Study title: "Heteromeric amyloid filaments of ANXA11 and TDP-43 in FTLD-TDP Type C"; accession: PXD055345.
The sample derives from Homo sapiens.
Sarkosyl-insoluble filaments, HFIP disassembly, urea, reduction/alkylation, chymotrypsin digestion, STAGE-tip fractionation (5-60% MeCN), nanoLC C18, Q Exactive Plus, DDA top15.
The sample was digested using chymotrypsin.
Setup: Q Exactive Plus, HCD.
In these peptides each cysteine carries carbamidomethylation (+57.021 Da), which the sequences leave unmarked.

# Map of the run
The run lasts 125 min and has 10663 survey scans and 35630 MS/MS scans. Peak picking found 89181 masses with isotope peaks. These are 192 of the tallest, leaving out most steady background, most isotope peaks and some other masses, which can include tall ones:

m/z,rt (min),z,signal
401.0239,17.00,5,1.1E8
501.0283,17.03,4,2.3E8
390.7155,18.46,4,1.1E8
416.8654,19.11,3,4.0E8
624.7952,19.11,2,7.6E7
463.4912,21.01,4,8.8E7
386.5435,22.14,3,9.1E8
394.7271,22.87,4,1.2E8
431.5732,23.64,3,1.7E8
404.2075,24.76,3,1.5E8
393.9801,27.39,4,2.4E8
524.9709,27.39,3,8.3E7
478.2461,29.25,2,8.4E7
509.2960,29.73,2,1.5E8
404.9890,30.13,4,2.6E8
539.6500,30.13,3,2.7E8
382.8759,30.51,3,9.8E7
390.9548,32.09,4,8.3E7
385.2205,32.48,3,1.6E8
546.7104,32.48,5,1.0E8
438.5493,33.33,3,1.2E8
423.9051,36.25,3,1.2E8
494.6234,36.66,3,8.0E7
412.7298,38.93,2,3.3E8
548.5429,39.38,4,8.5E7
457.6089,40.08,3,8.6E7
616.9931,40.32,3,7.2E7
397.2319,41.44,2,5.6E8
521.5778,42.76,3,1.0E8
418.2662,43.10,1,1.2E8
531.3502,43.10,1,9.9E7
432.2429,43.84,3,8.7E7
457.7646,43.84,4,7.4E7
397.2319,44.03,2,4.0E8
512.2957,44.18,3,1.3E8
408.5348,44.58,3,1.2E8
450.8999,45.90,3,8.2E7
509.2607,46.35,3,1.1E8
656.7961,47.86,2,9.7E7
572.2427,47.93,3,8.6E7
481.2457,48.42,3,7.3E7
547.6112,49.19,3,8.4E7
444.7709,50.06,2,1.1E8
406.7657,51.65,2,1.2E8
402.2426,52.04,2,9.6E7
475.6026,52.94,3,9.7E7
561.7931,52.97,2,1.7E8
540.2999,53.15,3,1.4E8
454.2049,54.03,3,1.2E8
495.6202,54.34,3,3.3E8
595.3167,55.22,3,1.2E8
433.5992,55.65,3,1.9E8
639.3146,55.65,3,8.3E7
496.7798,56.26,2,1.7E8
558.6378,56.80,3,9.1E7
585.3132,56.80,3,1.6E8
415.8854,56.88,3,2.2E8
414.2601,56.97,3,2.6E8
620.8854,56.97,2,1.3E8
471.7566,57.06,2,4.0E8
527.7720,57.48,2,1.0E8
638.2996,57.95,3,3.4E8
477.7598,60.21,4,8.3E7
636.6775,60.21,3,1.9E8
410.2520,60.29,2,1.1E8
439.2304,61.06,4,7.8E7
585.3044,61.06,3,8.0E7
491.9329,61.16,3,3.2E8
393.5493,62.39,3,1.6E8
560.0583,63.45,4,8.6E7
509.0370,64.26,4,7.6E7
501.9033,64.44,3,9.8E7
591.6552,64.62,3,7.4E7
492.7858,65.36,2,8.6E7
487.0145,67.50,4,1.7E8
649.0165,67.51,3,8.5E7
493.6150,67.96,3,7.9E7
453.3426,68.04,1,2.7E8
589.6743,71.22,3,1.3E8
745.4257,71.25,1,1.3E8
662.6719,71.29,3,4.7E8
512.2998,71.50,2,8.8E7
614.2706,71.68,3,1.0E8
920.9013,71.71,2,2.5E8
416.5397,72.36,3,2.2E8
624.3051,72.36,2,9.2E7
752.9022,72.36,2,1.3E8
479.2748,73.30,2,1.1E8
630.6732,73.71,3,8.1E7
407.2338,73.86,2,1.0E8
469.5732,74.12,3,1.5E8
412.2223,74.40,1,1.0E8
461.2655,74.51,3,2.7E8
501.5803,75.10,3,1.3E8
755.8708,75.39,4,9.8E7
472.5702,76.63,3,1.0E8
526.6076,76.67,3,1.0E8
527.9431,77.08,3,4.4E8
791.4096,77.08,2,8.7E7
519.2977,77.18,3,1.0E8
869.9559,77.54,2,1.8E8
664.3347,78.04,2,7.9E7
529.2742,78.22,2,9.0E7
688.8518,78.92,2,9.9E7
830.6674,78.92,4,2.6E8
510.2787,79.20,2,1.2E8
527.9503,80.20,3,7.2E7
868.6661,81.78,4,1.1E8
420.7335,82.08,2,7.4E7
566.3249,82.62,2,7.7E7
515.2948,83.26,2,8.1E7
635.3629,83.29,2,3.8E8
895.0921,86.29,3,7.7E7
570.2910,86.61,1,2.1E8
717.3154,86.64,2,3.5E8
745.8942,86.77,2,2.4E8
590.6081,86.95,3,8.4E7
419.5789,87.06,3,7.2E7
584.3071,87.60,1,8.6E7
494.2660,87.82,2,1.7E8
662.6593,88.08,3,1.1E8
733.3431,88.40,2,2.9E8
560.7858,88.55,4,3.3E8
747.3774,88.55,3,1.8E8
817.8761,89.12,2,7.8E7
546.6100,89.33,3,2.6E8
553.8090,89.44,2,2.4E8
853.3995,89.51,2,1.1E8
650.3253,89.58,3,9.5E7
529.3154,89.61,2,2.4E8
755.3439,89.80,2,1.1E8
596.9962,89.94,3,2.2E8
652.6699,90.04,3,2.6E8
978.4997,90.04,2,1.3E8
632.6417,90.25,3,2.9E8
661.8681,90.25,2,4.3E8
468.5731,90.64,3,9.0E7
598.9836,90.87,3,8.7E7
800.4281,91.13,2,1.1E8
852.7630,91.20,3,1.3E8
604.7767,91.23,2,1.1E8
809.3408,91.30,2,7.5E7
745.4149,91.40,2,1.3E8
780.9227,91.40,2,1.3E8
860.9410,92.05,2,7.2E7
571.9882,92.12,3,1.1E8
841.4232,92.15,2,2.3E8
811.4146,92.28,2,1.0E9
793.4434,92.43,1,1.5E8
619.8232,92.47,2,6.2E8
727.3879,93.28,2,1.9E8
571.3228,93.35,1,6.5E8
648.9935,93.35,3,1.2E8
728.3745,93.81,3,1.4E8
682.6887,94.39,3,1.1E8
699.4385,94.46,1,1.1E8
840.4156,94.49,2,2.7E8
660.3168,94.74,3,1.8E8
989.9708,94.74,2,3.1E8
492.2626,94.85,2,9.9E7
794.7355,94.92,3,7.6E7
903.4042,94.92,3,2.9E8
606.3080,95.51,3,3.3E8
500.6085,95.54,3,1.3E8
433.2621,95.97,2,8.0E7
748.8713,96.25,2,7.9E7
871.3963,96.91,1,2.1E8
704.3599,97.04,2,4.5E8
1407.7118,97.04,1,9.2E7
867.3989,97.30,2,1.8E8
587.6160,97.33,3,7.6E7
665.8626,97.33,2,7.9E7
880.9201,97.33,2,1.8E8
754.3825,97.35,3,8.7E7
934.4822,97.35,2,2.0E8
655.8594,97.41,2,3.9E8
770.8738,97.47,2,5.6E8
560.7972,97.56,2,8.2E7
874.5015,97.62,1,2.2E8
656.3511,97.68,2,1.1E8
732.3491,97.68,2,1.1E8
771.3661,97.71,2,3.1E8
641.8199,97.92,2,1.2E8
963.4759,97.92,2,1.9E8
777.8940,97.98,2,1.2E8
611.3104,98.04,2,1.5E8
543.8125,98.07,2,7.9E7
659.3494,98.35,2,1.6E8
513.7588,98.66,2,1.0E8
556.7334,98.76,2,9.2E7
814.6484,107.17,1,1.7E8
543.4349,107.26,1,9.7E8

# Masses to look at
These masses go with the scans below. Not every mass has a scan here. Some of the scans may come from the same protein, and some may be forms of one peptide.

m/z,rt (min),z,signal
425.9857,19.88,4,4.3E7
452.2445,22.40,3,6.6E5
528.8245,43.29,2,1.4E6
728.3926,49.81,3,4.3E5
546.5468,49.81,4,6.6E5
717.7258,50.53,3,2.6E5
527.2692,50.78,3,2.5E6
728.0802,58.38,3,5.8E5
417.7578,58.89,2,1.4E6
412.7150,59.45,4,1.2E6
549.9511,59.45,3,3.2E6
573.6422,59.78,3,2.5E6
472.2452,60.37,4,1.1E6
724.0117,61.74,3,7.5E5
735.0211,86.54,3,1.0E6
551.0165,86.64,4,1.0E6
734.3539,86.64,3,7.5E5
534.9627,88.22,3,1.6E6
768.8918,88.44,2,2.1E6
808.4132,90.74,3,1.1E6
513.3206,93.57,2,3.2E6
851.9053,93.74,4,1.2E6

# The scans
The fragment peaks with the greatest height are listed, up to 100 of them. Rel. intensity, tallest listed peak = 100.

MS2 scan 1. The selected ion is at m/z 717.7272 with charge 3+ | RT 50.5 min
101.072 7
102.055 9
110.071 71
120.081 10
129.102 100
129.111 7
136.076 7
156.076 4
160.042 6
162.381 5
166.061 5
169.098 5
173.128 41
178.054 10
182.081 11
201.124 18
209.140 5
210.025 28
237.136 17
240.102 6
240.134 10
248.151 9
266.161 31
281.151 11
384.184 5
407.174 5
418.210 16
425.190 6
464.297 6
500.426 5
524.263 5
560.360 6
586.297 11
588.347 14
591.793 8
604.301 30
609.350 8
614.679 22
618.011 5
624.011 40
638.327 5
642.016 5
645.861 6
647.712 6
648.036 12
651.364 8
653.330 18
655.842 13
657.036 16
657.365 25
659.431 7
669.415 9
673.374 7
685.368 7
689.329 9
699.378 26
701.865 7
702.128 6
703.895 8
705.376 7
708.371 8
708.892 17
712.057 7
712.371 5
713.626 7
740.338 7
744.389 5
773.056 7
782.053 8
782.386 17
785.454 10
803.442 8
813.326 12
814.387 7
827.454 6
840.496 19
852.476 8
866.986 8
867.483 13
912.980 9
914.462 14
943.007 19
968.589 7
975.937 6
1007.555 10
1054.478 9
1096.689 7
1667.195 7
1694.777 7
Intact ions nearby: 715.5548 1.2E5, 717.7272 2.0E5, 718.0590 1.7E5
Identified fragments:
mz,ion
182.081,y1+ +Y
281.151,y2+ +V
418.210,y3+ +H
840.496,y7+
968.589,y8+ +K
1096.689,y9+ +K
669.415,y11++ +LQ
943.007,y16++
266.161,b2+ +HK
813.326,b7+
407.174,b7++
1054.478,b9+ +LQ
591.793,b10++ +K
655.842,b11++ +K
866.986,b15++
248.151,b2-H2O+
101.072,Q immonium
102.055,E immonium
110.071,H immonium
136.076,Y immonium
867.483,b15++ isotope
Candidates:
1) HKTDSEDLQKKPLLVHVY as its M+1 isotope | probable

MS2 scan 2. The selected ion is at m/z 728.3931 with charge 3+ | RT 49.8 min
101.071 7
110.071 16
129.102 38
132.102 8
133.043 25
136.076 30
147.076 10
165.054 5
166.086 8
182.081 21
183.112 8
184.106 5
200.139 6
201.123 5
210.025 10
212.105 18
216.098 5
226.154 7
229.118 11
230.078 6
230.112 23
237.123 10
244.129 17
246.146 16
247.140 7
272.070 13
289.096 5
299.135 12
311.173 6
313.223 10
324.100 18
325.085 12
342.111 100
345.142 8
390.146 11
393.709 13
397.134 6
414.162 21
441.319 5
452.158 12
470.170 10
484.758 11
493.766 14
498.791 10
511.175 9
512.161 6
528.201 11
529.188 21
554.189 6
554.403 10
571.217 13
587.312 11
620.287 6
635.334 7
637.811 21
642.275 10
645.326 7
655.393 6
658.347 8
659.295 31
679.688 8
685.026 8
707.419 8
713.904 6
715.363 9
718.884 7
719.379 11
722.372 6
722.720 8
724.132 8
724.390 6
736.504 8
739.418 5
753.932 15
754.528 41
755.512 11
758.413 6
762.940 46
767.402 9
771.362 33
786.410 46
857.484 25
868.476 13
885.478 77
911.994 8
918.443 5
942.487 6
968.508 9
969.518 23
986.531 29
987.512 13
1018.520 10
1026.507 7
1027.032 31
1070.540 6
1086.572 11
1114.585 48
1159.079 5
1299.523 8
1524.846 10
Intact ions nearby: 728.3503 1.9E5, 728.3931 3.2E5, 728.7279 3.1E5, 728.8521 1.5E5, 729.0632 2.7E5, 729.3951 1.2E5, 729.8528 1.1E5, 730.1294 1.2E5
Identified fragments:
mz,ion
132.102,y1+ +L
246.146,y2+ +N
659.295,y6+
200.139,b2+ +KA
313.223,b3+ +I
441.319,b4+ +K
554.403,b5+ +I
754.528,b7+ +TV
655.393,b12++
1524.846,b14+ +SQ
762.940,b14++
868.476,b16++ +PN
911.994,b17++ +S
969.518,b18++ +D
229.118,y2-NH3+
642.275,y6-NH3+
183.112,b2-NH3+
736.504,b7-H2O+
753.932,b14-H2O++
722.720,precursor-NH3+++
299.135,PNS internal
414.162,PNSD internal
528.201,PNSDN internal
101.071,Q immonium
Candidates:
1) KAIKITVPKQSDSQPNSDNL | confident

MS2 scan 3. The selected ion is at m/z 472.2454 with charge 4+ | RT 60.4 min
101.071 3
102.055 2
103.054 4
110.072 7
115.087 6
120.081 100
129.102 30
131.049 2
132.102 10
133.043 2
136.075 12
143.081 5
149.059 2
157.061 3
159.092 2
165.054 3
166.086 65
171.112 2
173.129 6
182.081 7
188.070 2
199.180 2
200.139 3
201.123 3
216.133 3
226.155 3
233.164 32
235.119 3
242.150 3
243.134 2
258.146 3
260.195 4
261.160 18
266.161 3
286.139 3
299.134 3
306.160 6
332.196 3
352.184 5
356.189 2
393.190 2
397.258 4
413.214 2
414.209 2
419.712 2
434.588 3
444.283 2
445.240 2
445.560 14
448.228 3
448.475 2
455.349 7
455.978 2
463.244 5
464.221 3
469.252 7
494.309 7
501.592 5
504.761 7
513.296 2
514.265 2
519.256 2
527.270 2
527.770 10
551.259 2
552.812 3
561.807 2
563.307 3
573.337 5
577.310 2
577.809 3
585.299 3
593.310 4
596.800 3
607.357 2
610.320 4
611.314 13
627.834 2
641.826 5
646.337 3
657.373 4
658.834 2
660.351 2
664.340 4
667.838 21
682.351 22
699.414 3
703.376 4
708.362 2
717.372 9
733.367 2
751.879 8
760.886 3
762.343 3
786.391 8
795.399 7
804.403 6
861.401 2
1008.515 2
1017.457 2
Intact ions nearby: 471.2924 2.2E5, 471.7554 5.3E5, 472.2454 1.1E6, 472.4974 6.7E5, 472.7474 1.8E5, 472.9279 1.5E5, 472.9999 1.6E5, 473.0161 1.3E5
Identified fragments:
mz,ion
166.086,y1+ +F
143.081,b2+ +AA
445.240,b5+ +SSK
573.337,b6+ +K
552.812,b11++
610.320,b12++ +D
667.838,b13++ +D
445.560,b13+++
717.372,b14++ +V
760.886,b15++ +S
804.403,b16++ +S
261.160,y2-H2O+
551.259,y10-H2O++
299.134,b4-H2O+
658.834,b13-H2O++
708.362,b14-H2O++
751.879,b15-H2O++
795.399,b16-H2O++
115.087,a2+
173.129,IS-CO internal
201.123,IS internal
216.133,SK internal
226.155,KP internal
110.072,H immonium
120.081,F immonium
Candidates:
1) AASSKKPPISHDDVSSIF | confident

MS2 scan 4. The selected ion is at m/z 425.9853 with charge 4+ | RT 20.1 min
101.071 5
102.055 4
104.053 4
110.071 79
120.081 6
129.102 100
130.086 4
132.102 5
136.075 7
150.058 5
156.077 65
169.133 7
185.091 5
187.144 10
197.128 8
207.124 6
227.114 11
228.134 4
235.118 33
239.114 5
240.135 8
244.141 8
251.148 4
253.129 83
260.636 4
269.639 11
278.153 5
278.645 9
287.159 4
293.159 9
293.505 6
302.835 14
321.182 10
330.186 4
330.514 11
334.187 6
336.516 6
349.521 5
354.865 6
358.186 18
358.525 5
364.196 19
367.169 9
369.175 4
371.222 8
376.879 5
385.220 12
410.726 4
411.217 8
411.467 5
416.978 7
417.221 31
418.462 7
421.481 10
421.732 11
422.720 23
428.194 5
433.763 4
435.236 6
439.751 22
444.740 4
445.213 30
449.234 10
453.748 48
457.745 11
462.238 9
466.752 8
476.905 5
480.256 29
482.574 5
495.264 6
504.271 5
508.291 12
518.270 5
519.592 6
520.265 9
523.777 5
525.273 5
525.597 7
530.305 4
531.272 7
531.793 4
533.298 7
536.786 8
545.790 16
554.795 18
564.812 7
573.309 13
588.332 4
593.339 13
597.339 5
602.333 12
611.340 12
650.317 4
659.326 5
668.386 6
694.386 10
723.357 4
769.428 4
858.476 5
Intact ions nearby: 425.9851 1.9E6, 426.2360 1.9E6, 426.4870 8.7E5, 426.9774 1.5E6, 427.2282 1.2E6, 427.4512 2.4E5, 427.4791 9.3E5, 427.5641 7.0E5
Identified fragments: none made
Candidates: unassigned

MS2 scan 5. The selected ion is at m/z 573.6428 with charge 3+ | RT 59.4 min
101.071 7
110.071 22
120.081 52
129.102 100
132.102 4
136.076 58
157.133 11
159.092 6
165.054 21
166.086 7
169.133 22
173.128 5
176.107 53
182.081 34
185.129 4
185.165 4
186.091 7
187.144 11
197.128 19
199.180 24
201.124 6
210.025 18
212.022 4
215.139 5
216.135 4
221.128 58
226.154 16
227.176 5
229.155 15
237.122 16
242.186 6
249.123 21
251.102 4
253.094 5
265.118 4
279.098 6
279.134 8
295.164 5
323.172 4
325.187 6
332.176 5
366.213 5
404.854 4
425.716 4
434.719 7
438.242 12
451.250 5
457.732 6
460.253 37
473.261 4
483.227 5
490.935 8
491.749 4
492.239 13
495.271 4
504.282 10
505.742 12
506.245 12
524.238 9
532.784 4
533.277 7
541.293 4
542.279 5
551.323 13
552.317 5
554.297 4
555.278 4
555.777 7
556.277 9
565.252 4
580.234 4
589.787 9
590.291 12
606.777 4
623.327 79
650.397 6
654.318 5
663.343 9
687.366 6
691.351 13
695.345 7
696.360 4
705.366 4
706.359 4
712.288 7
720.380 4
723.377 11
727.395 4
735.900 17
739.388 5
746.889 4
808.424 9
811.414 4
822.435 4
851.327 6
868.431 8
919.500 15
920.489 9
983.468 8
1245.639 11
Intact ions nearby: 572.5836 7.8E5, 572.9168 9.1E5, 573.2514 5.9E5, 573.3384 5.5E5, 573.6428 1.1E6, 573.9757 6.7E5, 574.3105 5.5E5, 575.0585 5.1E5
Identified fragments:
mz,ion
182.081,y1+ +Y
438.242,y4+ +KAG
551.323,y5+ +I
650.397,y6+ +V
1245.639,y12+
623.327,y12++
687.366,y13++ +K
735.900,y14++ +P
490.935,y14+++
249.123,b2+ +FT
727.395,y14-NH3++
554.297,b5-NH3+
221.128,a2+
323.172,PPQ internal
663.343,PKPPQD internal
101.071,Q immonium
120.081,F immonium
136.076,Y immonium
Candidates:
1) FTPKPPQDSAVIKAGY | probable

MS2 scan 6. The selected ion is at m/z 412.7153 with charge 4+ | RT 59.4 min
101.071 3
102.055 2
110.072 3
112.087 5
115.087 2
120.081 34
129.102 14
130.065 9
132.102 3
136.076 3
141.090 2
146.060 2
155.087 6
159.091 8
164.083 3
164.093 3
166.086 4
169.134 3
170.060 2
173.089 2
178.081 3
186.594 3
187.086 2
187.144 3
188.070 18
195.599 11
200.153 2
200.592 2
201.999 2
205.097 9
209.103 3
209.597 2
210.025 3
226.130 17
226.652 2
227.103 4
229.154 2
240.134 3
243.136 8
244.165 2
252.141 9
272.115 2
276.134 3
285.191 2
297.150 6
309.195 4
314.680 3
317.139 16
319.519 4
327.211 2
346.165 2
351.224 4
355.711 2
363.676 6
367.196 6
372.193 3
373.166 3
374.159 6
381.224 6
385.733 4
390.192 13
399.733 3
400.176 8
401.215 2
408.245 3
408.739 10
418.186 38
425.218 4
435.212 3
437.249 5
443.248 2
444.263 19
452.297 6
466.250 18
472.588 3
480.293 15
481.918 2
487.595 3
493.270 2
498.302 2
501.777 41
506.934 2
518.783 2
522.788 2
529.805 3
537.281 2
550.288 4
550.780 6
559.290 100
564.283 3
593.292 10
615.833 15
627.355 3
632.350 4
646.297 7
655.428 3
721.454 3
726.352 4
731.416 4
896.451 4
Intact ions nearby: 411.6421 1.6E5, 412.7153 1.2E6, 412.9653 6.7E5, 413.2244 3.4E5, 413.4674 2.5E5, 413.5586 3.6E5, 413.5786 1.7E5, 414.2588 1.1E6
Identified fragments:
mz,ion
205.097,y1+ +W
276.134,y2+ +A
632.350,y5+ +TRV
731.416,y6+ +V
444.263,y7++ +R
501.777,y8++ +D
559.290,y9++ +D
615.833,y10++ +I
317.139,b2+ +RC
418.186,b3+ +T
209.597,b3++
646.297,b5+ +ID
425.218,b10+++
481.918,b12+++ +VA
187.086,y1-H2O+
550.288,y9-H2O++
550.780,y9-NH3++
400.176,b3-H2O+
200.592,b3-H2O++
390.192,a3+
327.211,RVA internal
112.087,R-NH3 immonium
159.091,W immonium
Candidates:
1) RCTIDDRVTRVAW | confident

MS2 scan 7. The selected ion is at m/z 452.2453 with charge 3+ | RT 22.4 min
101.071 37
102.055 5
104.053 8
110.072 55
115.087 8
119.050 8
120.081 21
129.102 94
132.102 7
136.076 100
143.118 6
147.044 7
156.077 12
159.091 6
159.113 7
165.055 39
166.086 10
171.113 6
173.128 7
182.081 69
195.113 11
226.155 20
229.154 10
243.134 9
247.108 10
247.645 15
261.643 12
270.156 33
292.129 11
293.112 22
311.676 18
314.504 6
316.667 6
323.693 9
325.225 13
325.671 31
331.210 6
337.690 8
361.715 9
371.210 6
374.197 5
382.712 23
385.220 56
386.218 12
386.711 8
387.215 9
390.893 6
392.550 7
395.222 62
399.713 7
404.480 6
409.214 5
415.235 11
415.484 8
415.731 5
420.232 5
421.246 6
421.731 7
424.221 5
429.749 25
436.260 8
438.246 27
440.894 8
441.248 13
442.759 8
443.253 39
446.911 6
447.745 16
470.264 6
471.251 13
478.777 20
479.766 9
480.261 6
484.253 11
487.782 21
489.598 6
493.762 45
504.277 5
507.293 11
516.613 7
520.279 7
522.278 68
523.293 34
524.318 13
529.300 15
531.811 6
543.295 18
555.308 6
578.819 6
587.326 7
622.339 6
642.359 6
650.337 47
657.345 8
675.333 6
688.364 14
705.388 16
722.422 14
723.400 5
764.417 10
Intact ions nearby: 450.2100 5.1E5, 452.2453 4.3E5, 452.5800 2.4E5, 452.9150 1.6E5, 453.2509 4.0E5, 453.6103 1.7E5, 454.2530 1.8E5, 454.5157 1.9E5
Identified fragments:
mz,ion
182.081,y1+ +Y
705.388,y6+
385.220,b3+ +RID
522.278,b4+ +H
261.643,b4++
650.337,b5+ +Q
325.671,b5++
374.197,b6++ +P
438.246,b7++ +K
487.782,b8++ +V
523.293,b9++ +A
587.326,b10++ +Q
292.129,y2-H2O+
293.112,y2-NH3+
688.364,y6-NH3+
316.667,b5-H2O++
478.777,b8-H2O++
578.819,b10-NH3++
622.339,a5+
325.225,PKV internal
524.318,PKVAQ internal
101.071,Q immonium
110.072,H immonium
136.076,Y immonium
Candidates:
1) RIDHQPKVAQY | confident

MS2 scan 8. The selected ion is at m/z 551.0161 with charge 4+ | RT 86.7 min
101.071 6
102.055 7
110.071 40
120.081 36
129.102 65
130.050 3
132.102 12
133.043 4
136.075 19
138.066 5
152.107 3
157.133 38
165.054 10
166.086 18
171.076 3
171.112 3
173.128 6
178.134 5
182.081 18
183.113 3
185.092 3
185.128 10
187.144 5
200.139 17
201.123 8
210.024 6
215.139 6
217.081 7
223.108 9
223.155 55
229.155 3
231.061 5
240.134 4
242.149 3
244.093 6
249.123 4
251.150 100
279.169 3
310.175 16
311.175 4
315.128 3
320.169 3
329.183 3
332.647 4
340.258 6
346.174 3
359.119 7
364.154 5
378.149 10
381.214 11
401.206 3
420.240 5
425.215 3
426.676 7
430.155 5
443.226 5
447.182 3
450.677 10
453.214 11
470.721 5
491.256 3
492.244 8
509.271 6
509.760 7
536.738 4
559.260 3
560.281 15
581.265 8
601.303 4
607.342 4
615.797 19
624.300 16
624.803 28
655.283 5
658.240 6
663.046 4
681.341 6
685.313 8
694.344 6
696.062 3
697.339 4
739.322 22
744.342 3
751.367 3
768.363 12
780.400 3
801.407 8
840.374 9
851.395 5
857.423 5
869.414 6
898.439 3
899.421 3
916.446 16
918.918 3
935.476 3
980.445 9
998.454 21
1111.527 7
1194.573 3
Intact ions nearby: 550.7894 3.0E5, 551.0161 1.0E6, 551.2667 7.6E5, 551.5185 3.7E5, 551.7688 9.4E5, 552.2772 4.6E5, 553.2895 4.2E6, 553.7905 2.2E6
Identified fragments:
mz,ion
182.081,y1+ +Y
310.175,y2+ +K
381.214,y3+ +A
509.271,y4+ +Q
624.300,y5+ +D
739.322,y6+ +D
840.374,y7+ +T
251.150,b2+ +HL
697.339,b6+
768.363,b7+ +A
453.214,b8++ +H
509.760,b9++ +L
560.281,b10++ +T
624.803,b11++ +E
681.341,b12++ +L
491.256,y4-H2O+
492.244,y4-NH3+
744.342,y13-NH3++
918.918,y16-NH3++
615.797,b11-H2O++
223.155,a2+
185.092,PS internal
187.144,LT-CO internal
200.139,AK internal
215.139,LT internal
217.081,TD internal
231.061,DD internal
244.093,DQ internal
315.128,DQA internal
359.119,DDQ internal
430.155,DDQA internal
443.226,DQAK internal
655.283,PSFDAH internal
101.071,Q immonium
102.055,E immonium
110.071,H immonium
120.081,F immonium
136.075,Y immonium
Candidates:
1) HLPSFDAHLTELTDDQAKY | confident

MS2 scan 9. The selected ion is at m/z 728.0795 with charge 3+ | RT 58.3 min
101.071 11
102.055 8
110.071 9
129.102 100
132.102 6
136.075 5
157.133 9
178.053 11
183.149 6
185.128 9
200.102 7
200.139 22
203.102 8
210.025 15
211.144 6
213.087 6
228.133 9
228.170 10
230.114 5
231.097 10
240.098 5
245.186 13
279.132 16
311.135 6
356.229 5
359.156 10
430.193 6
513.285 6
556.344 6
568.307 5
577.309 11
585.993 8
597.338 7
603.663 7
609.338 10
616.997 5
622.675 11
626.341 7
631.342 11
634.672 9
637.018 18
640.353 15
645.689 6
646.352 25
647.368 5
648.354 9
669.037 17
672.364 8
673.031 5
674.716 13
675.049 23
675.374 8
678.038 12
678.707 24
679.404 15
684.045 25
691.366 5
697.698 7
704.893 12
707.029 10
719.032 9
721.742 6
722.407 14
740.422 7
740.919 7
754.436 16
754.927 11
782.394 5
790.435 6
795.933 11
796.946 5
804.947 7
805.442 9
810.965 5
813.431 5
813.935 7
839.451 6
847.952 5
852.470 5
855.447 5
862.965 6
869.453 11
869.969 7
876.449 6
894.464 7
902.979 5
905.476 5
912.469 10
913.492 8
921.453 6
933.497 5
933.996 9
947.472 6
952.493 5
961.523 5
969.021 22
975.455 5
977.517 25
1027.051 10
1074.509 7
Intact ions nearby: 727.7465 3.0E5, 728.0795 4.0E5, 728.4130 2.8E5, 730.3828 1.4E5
Identified fragments:
mz,ion
132.102,y1+ +L
245.186,y2+ +L
813.431,y15++
862.965,y16++ +V
913.492,y17++ +T
977.517,y18++ +Q
1027.051,y19++ +V
228.170,b2+ +KV
356.229,b3+ +Q
556.344,b5+ +TV
740.422,b7+ +SP
513.285,b9++ +RE
597.338,b11++ +PA
704.893,b13++ +SK
754.436,b14++ +V
804.947,b15++ +T
869.453,b16++ +E
933.497,b17++ +Q
969.021,b18++ +A
211.144,b2-NH3+
626.341,b6-NH3+
722.407,b7-H2O+
795.933,b15-H2O++
721.742,precursor-H2O+++
101.071,Q immonium
102.055,E immonium
805.442,b15++ isotope
813.935,y15++ isotope
933.996,b17++ isotope
Candidates:
1) KVQTVSPREPASKVTEQALL as its M+1 isotope | confident

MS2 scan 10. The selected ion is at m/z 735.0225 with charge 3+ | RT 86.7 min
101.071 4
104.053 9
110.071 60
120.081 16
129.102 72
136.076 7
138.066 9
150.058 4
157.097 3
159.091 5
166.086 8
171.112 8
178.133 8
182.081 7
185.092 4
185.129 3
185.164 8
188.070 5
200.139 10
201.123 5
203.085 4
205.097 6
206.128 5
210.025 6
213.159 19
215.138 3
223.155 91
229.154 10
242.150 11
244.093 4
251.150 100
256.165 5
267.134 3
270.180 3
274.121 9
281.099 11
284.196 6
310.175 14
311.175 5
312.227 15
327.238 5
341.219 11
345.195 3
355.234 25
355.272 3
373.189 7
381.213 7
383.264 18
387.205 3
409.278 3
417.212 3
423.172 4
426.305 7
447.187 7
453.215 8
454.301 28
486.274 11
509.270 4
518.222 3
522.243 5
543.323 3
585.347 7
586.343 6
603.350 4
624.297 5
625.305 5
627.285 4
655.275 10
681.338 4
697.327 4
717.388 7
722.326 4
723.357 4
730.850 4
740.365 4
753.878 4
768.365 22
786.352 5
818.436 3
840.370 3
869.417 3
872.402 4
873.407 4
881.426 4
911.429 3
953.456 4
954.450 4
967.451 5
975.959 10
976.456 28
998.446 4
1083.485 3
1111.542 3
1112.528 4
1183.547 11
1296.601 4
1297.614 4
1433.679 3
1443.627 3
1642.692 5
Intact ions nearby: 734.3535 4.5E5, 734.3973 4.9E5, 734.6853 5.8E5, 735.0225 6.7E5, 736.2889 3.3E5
Identified fragments:
mz,ion
182.081,y1+ +Y
310.175,y2+ +K
381.213,y3+ +A
509.270,y4+ +Q
624.297,y5+ +D
840.370,y7+ +TD
953.456,y8+ +L
1183.547,y10+ +TE
1433.679,y12+ +HL
975.959,y17++
251.150,b2+ +HL
697.327,b6+
768.365,b7+ +A
453.215,b8++ +H
681.338,b12++
223.155,a2+
740.365,a7+
447.187,PSFD internal
518.222,PSFDA internal
101.071,Q immonium
110.071,H immonium
120.081,F immonium
136.076,Y immonium
625.305,y5+ isotope
976.456,y17++ isotope
Candidates:
1) HLPSFDAHLTELTDDQAKY as its M+2 isotope | confident

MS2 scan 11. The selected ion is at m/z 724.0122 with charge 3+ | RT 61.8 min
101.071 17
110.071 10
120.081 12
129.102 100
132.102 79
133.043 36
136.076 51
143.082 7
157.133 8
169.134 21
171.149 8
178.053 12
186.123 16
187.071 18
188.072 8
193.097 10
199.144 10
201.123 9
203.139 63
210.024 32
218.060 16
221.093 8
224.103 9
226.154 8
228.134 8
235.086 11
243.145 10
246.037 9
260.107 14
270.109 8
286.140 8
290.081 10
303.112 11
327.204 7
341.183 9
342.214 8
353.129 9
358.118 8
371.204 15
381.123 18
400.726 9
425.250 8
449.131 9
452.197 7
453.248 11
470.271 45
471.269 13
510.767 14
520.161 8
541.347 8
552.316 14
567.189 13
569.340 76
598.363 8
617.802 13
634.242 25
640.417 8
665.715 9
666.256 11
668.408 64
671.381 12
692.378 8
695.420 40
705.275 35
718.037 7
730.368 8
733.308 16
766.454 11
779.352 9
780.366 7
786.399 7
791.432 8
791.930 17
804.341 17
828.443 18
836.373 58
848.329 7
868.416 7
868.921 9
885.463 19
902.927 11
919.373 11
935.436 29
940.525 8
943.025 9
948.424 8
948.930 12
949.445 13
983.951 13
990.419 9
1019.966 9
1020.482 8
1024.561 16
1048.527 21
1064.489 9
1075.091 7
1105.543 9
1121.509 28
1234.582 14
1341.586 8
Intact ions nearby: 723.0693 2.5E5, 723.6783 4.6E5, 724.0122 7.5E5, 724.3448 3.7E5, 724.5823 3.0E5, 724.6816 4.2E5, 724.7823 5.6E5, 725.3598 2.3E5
Identified fragments:
mz,ion
132.102,y1+ +L
203.139,y2+ +A
779.352,y7+
836.373,y8+ +G
935.436,y9+ +V
1064.489,y10+ +E
1121.509,y11+ +G
1341.586,y13+ +GY
243.145,b3+ +GGK
371.204,b4+ +Q
470.271,b5+ +V
569.340,b6+ +V
668.408,b7+ +V
828.443,b8+ +C
885.463,b9+ +G
1048.527,b10+ +Y
1105.543,b11+ +G
1234.582,b12+ +E
617.802,b12++
868.416,b17++
948.424,b18++ +C
983.951,b19++ +A
453.248,b5-NH3+
552.316,b6-NH3+
541.347,a6+
640.417,a7+
143.082,AA internal
171.149,VV-CO internal
186.123,GK internal
187.071,GE internal
193.097,GY-CO internal
199.144,VV internal
218.060,CG internal
221.093,GY internal
228.134,QV internal
260.107,VC internal
286.140,GEV internal
303.112,CAA internal
327.204,QVV internal
342.214,VGKG internal
381.123,CGY internal
101.071,Q immonium
133.043,C(cam) immonium
136.076,Y immonium
868.921,b17++ isotope
948.930,b18++ isotope
Candidates:
1) GGKQVVVCGYGEVGKGCCAAL as its M+1 isotope | confident

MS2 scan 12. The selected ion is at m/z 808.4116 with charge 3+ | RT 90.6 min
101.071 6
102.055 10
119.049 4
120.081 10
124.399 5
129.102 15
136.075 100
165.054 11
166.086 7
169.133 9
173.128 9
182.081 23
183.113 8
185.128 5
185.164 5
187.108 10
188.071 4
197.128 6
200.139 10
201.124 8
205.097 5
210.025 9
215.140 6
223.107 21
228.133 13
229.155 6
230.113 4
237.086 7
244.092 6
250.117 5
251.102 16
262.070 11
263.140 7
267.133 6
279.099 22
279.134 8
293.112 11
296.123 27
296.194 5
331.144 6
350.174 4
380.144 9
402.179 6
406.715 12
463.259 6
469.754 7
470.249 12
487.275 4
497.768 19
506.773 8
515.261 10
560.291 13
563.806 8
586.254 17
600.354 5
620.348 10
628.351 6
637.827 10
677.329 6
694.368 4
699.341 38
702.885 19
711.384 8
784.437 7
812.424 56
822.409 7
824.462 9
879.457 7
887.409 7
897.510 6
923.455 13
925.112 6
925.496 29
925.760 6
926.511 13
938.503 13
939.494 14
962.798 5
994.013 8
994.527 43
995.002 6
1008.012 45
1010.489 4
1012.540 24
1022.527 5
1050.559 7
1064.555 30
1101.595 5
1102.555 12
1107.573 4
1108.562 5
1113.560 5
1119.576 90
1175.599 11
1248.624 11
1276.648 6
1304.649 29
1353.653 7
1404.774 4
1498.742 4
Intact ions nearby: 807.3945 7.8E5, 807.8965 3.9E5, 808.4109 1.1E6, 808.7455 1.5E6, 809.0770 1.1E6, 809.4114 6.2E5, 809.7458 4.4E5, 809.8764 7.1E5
Identified fragments:
mz,ion
182.081,y1+ +Y
296.123,y2+ +N
822.409,y6+
923.455,y7+ +T
1022.527,y8+ +V
1119.576,y9+ +P
560.291,y9++
1248.624,y10+ +E
586.254,b5+
699.341,b6+ +L
350.174,b6++
812.424,b7+ +I
406.715,b7++
463.259,b8++ +L
1012.540,b9+ +S
506.773,b9++
1175.599,b10+ +Y
1304.649,b11+ +E
879.457,b15++
1008.012,b17++ +QE
1064.555,b18++ +I
279.099,y2-NH3+
1102.555,y9-NH3+
994.527,b9-H2O+
497.768,b9-H2O++
1276.648,a11+
169.133,PV-CO internal
173.128,LS-CO internal
183.113,LS-H2O internal
197.128,PV internal
200.139,IN-CO internal
201.124,LS internal
223.107,SY-CO internal
228.133,IN internal
251.102,SY internal
293.112,YE internal
380.144,SYE internal
101.071,Q immonium
102.055,E immonium
136.075,Y immonium
Candidates:
1) RGQEDLILSYEPVTRQEINY | confident

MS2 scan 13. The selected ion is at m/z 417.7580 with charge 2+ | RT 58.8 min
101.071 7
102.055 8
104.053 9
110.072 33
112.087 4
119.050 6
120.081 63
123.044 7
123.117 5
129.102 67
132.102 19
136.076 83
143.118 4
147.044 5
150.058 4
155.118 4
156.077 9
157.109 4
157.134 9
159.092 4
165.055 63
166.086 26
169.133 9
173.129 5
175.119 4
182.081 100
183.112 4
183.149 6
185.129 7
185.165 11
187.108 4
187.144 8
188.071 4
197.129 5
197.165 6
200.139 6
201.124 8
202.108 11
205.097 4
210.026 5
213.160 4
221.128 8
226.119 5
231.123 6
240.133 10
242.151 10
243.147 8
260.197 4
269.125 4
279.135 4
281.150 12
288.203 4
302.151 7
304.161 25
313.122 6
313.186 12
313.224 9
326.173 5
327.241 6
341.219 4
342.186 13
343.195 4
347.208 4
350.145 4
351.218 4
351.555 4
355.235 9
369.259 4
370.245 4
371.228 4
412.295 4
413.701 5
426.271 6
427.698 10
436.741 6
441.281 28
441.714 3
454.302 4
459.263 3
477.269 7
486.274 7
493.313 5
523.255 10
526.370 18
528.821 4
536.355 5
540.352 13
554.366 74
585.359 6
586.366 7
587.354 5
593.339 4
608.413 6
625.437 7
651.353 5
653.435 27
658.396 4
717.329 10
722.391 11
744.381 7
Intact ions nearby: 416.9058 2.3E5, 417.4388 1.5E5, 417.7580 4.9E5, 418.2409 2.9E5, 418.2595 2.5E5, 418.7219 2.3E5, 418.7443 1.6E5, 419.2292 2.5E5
Identified fragments:
mz,ion
182.081,y1+ +Y
281.150,y2+ +V
200.139,b2+ +KA
313.224,b3+ +L
370.245,b4+ +G
441.281,b5+ +A
554.366,b6+ +I
653.435,b7+ +V
183.112,b2-NH3+
536.355,b6-H2O+
526.370,a6+
625.437,a7+
242.151,ALG internal
313.186,ALGA internal
341.219,GAIV internal
355.235,LGAI internal
136.076,Y immonium
Candidates:
1) KALGAIVY | probable

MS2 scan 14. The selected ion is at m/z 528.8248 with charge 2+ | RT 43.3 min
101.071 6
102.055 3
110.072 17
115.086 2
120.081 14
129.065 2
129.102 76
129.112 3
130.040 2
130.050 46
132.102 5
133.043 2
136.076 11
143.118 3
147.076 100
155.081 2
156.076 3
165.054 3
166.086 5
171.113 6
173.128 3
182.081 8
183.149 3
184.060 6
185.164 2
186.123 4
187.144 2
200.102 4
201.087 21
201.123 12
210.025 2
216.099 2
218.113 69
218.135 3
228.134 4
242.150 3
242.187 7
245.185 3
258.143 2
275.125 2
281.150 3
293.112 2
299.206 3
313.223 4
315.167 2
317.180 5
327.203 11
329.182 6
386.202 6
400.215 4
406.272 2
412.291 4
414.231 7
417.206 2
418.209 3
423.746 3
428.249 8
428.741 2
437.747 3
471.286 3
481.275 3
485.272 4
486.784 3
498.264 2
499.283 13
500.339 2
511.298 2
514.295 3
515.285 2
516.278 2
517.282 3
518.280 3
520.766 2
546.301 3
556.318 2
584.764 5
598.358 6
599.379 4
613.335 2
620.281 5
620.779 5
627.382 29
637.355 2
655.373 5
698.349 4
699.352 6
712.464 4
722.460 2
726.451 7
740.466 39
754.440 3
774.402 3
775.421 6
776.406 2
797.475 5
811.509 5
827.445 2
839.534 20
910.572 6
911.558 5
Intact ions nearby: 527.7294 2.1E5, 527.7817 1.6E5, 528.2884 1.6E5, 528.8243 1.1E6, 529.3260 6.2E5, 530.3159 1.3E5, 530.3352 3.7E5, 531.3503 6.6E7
Identified fragments:
mz,ion
147.076,y1+ +Q
218.113,y2+ +A
317.180,y3+ +V
242.187,b2+ +IK
313.223,b3+ +A
412.291,b4+ +V
627.382,b7+ +SGA
740.466,b8+ +I
839.534,b9+ +V
910.572,b10+ +A
129.065,y1-H2O+
130.050,y1-NH3+
200.102,y2-H2O+
201.087,y2-NH3+
722.460,b8-H2O+
143.118,AV-CO internal
171.113,AV internal
216.099,SGA internal
242.150,GAI internal
258.143,AVS internal
299.206,KAV internal
315.167,AVSG internal
329.182,SGAI internal
101.071,Q immonium
Candidates:
1) IKAVSGAIVAQ | confident

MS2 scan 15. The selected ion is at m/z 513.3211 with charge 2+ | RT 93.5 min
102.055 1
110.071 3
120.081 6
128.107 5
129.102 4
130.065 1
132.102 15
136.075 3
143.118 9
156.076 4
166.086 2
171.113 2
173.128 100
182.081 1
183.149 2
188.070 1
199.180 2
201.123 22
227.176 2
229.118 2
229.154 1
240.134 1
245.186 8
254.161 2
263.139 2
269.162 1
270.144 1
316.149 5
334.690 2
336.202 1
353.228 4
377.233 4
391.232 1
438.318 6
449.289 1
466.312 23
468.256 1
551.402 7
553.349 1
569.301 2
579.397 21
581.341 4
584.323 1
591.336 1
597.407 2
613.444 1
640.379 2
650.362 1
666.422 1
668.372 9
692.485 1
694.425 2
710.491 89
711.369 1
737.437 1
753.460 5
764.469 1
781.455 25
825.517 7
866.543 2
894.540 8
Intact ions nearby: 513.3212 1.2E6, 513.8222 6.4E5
Identified fragments:
mz,ion
132.102,y1+ +L
245.186,y2+ +I
613.444,y5+ +RVI
710.491,y6+ +P
825.517,y7+ +D
201.123,b2+ +SI
316.149,b3+ +D
569.301,b5+ +PR
668.372,b6+ +V
334.690,b6++
781.455,b7+ +I
391.232,b7++
894.540,b8+ +I
227.176,y2-H2O+
650.362,b6-H2O+
173.128,a2+
640.379,a6+
753.460,a7+
866.543,a8+
229.118,ID internal
254.161,PR internal
353.228,PRV internal
466.312,PRVI internal
468.256,DPRV internal
579.397,PRVII internal
Candidates:
1) SIDPRVIIL | confident

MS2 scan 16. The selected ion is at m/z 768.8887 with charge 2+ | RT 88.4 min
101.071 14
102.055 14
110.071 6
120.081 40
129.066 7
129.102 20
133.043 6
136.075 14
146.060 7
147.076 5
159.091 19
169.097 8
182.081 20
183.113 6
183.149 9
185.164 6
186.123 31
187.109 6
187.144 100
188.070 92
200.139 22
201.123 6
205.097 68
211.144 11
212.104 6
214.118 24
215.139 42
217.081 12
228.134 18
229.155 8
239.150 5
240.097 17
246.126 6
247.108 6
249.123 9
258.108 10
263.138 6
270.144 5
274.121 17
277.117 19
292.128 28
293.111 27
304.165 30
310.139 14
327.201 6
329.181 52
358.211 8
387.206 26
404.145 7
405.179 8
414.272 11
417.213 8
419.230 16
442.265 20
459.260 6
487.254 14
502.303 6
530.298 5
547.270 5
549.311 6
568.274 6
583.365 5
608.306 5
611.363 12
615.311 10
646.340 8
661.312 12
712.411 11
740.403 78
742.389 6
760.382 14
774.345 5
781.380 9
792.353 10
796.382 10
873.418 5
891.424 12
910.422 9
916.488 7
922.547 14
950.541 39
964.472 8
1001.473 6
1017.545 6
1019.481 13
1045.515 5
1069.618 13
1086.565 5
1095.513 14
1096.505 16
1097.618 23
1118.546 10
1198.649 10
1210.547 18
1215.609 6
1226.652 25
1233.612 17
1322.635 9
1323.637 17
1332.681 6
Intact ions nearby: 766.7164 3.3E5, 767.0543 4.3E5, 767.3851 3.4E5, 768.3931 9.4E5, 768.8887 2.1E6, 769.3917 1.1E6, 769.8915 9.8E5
Identified fragments:
mz,ion
205.097,y1+ +W
304.165,y2+ +V
964.472,y8+
1095.513,y9+ +M
1322.635,y11+ +NI
215.139,b2+ +TI
329.181,b3+ +N
442.265,b4+ +I
916.488,b8+
1017.545,b9+ +T
1233.612,b11+ +SE
1332.681,b12+ +V
1086.565,b10-H2O+
1215.609,b11-H2O+
608.306,b11-H2O++
187.144,a2+
414.272,a4+
760.382,precursor-NH3++
102.055,E immonium
159.091,W immonium
Candidates:
1) TINIMNKTTSEVW | confident

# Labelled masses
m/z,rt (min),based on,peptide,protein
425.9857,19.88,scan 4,unlabelled,-
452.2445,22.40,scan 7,RIDHQPKVAQY,RASGRF2
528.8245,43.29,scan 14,IKAVSGAIVAQ,PLEKHA1
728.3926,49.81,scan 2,KAIKITVPKQSDSQPNSDNL,PLEKHA1
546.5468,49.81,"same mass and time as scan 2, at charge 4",KAIKITVPKQSDSQPNSDNL,PLEKHA1
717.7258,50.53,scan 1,HKTDSEDLQKKPLLVHVY as its M+1 isotope,PREPL
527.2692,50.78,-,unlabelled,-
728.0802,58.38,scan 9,KVQTVSPREPASKVTEQALL as its M+1 isotope,PLEKHA1
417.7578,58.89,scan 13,KALGAIVY,AHCYL1
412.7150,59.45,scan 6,RCTIDDRVTRVAW,OPCML
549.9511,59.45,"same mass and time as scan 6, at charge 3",RCTIDDRVTRVAW,OPCML
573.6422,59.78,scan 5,FTPKPPQDSAVIKAGY,PLEKHA1
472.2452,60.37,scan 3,AASSKKPPISHDDVSSIF,RASGRF2
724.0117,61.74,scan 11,GGKQVVVCGYGEVGKGCCAAL as its M+1 isotope,AHCYL1 (or a close relative)
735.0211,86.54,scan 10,HLPSFDAHLTELTDDQAKY as its M+2 isotope,AHCYL1
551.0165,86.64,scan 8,HLPSFDAHLTELTDDQAKY,AHCYL1
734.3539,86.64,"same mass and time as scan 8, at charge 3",HLPSFDAHLTELTDDQAKY,AHCYL1
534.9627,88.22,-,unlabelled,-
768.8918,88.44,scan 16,TINIMNKTTSEVW,PREPL
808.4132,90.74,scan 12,RGQEDLILSYEPVTRQEINY,DLG2
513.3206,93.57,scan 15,SIDPRVIIL,OPCML
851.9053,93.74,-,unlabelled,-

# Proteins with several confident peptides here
- Scans 1 and 16: 2 peptides of Prolyl endopeptidase-like (PREPL, Q4J6C6). These scans cover residues 266-278 and 462-479 of its 727 residues.
- Scans 2, 5, 9 and 14: 4 peptides of Pleckstrin homology domain-containing family A member 1 (PLEKHA1, Q9HB21). These scans cover residues 109-128, 182-197, 281-291 and 357-376 of its 404 residues.
- Scans 3 and 7: 2 peptides of Ras-specific guanine nucleotide-releasing factor 2 (RASGRF2, O14827). These scans cover residues 276-293 and 1201-1211 of its 1237 residues.
- Scans 6 and 15: 2 peptides of Opioid-binding protein/cell adhesion molecule (OPCML, Q14982). These scans cover residues 56-68 and 83-91 of its 345 residues.
- Scans 8, 10, 11 and 13: 3 peptides of S-adenosylhomocysteine hydrolase-like protein 1 (AHCYL1, O43865). These scans cover residues 310-338 and 496-514 of its 530 residues. 1 of the peptides could also come from a close relative.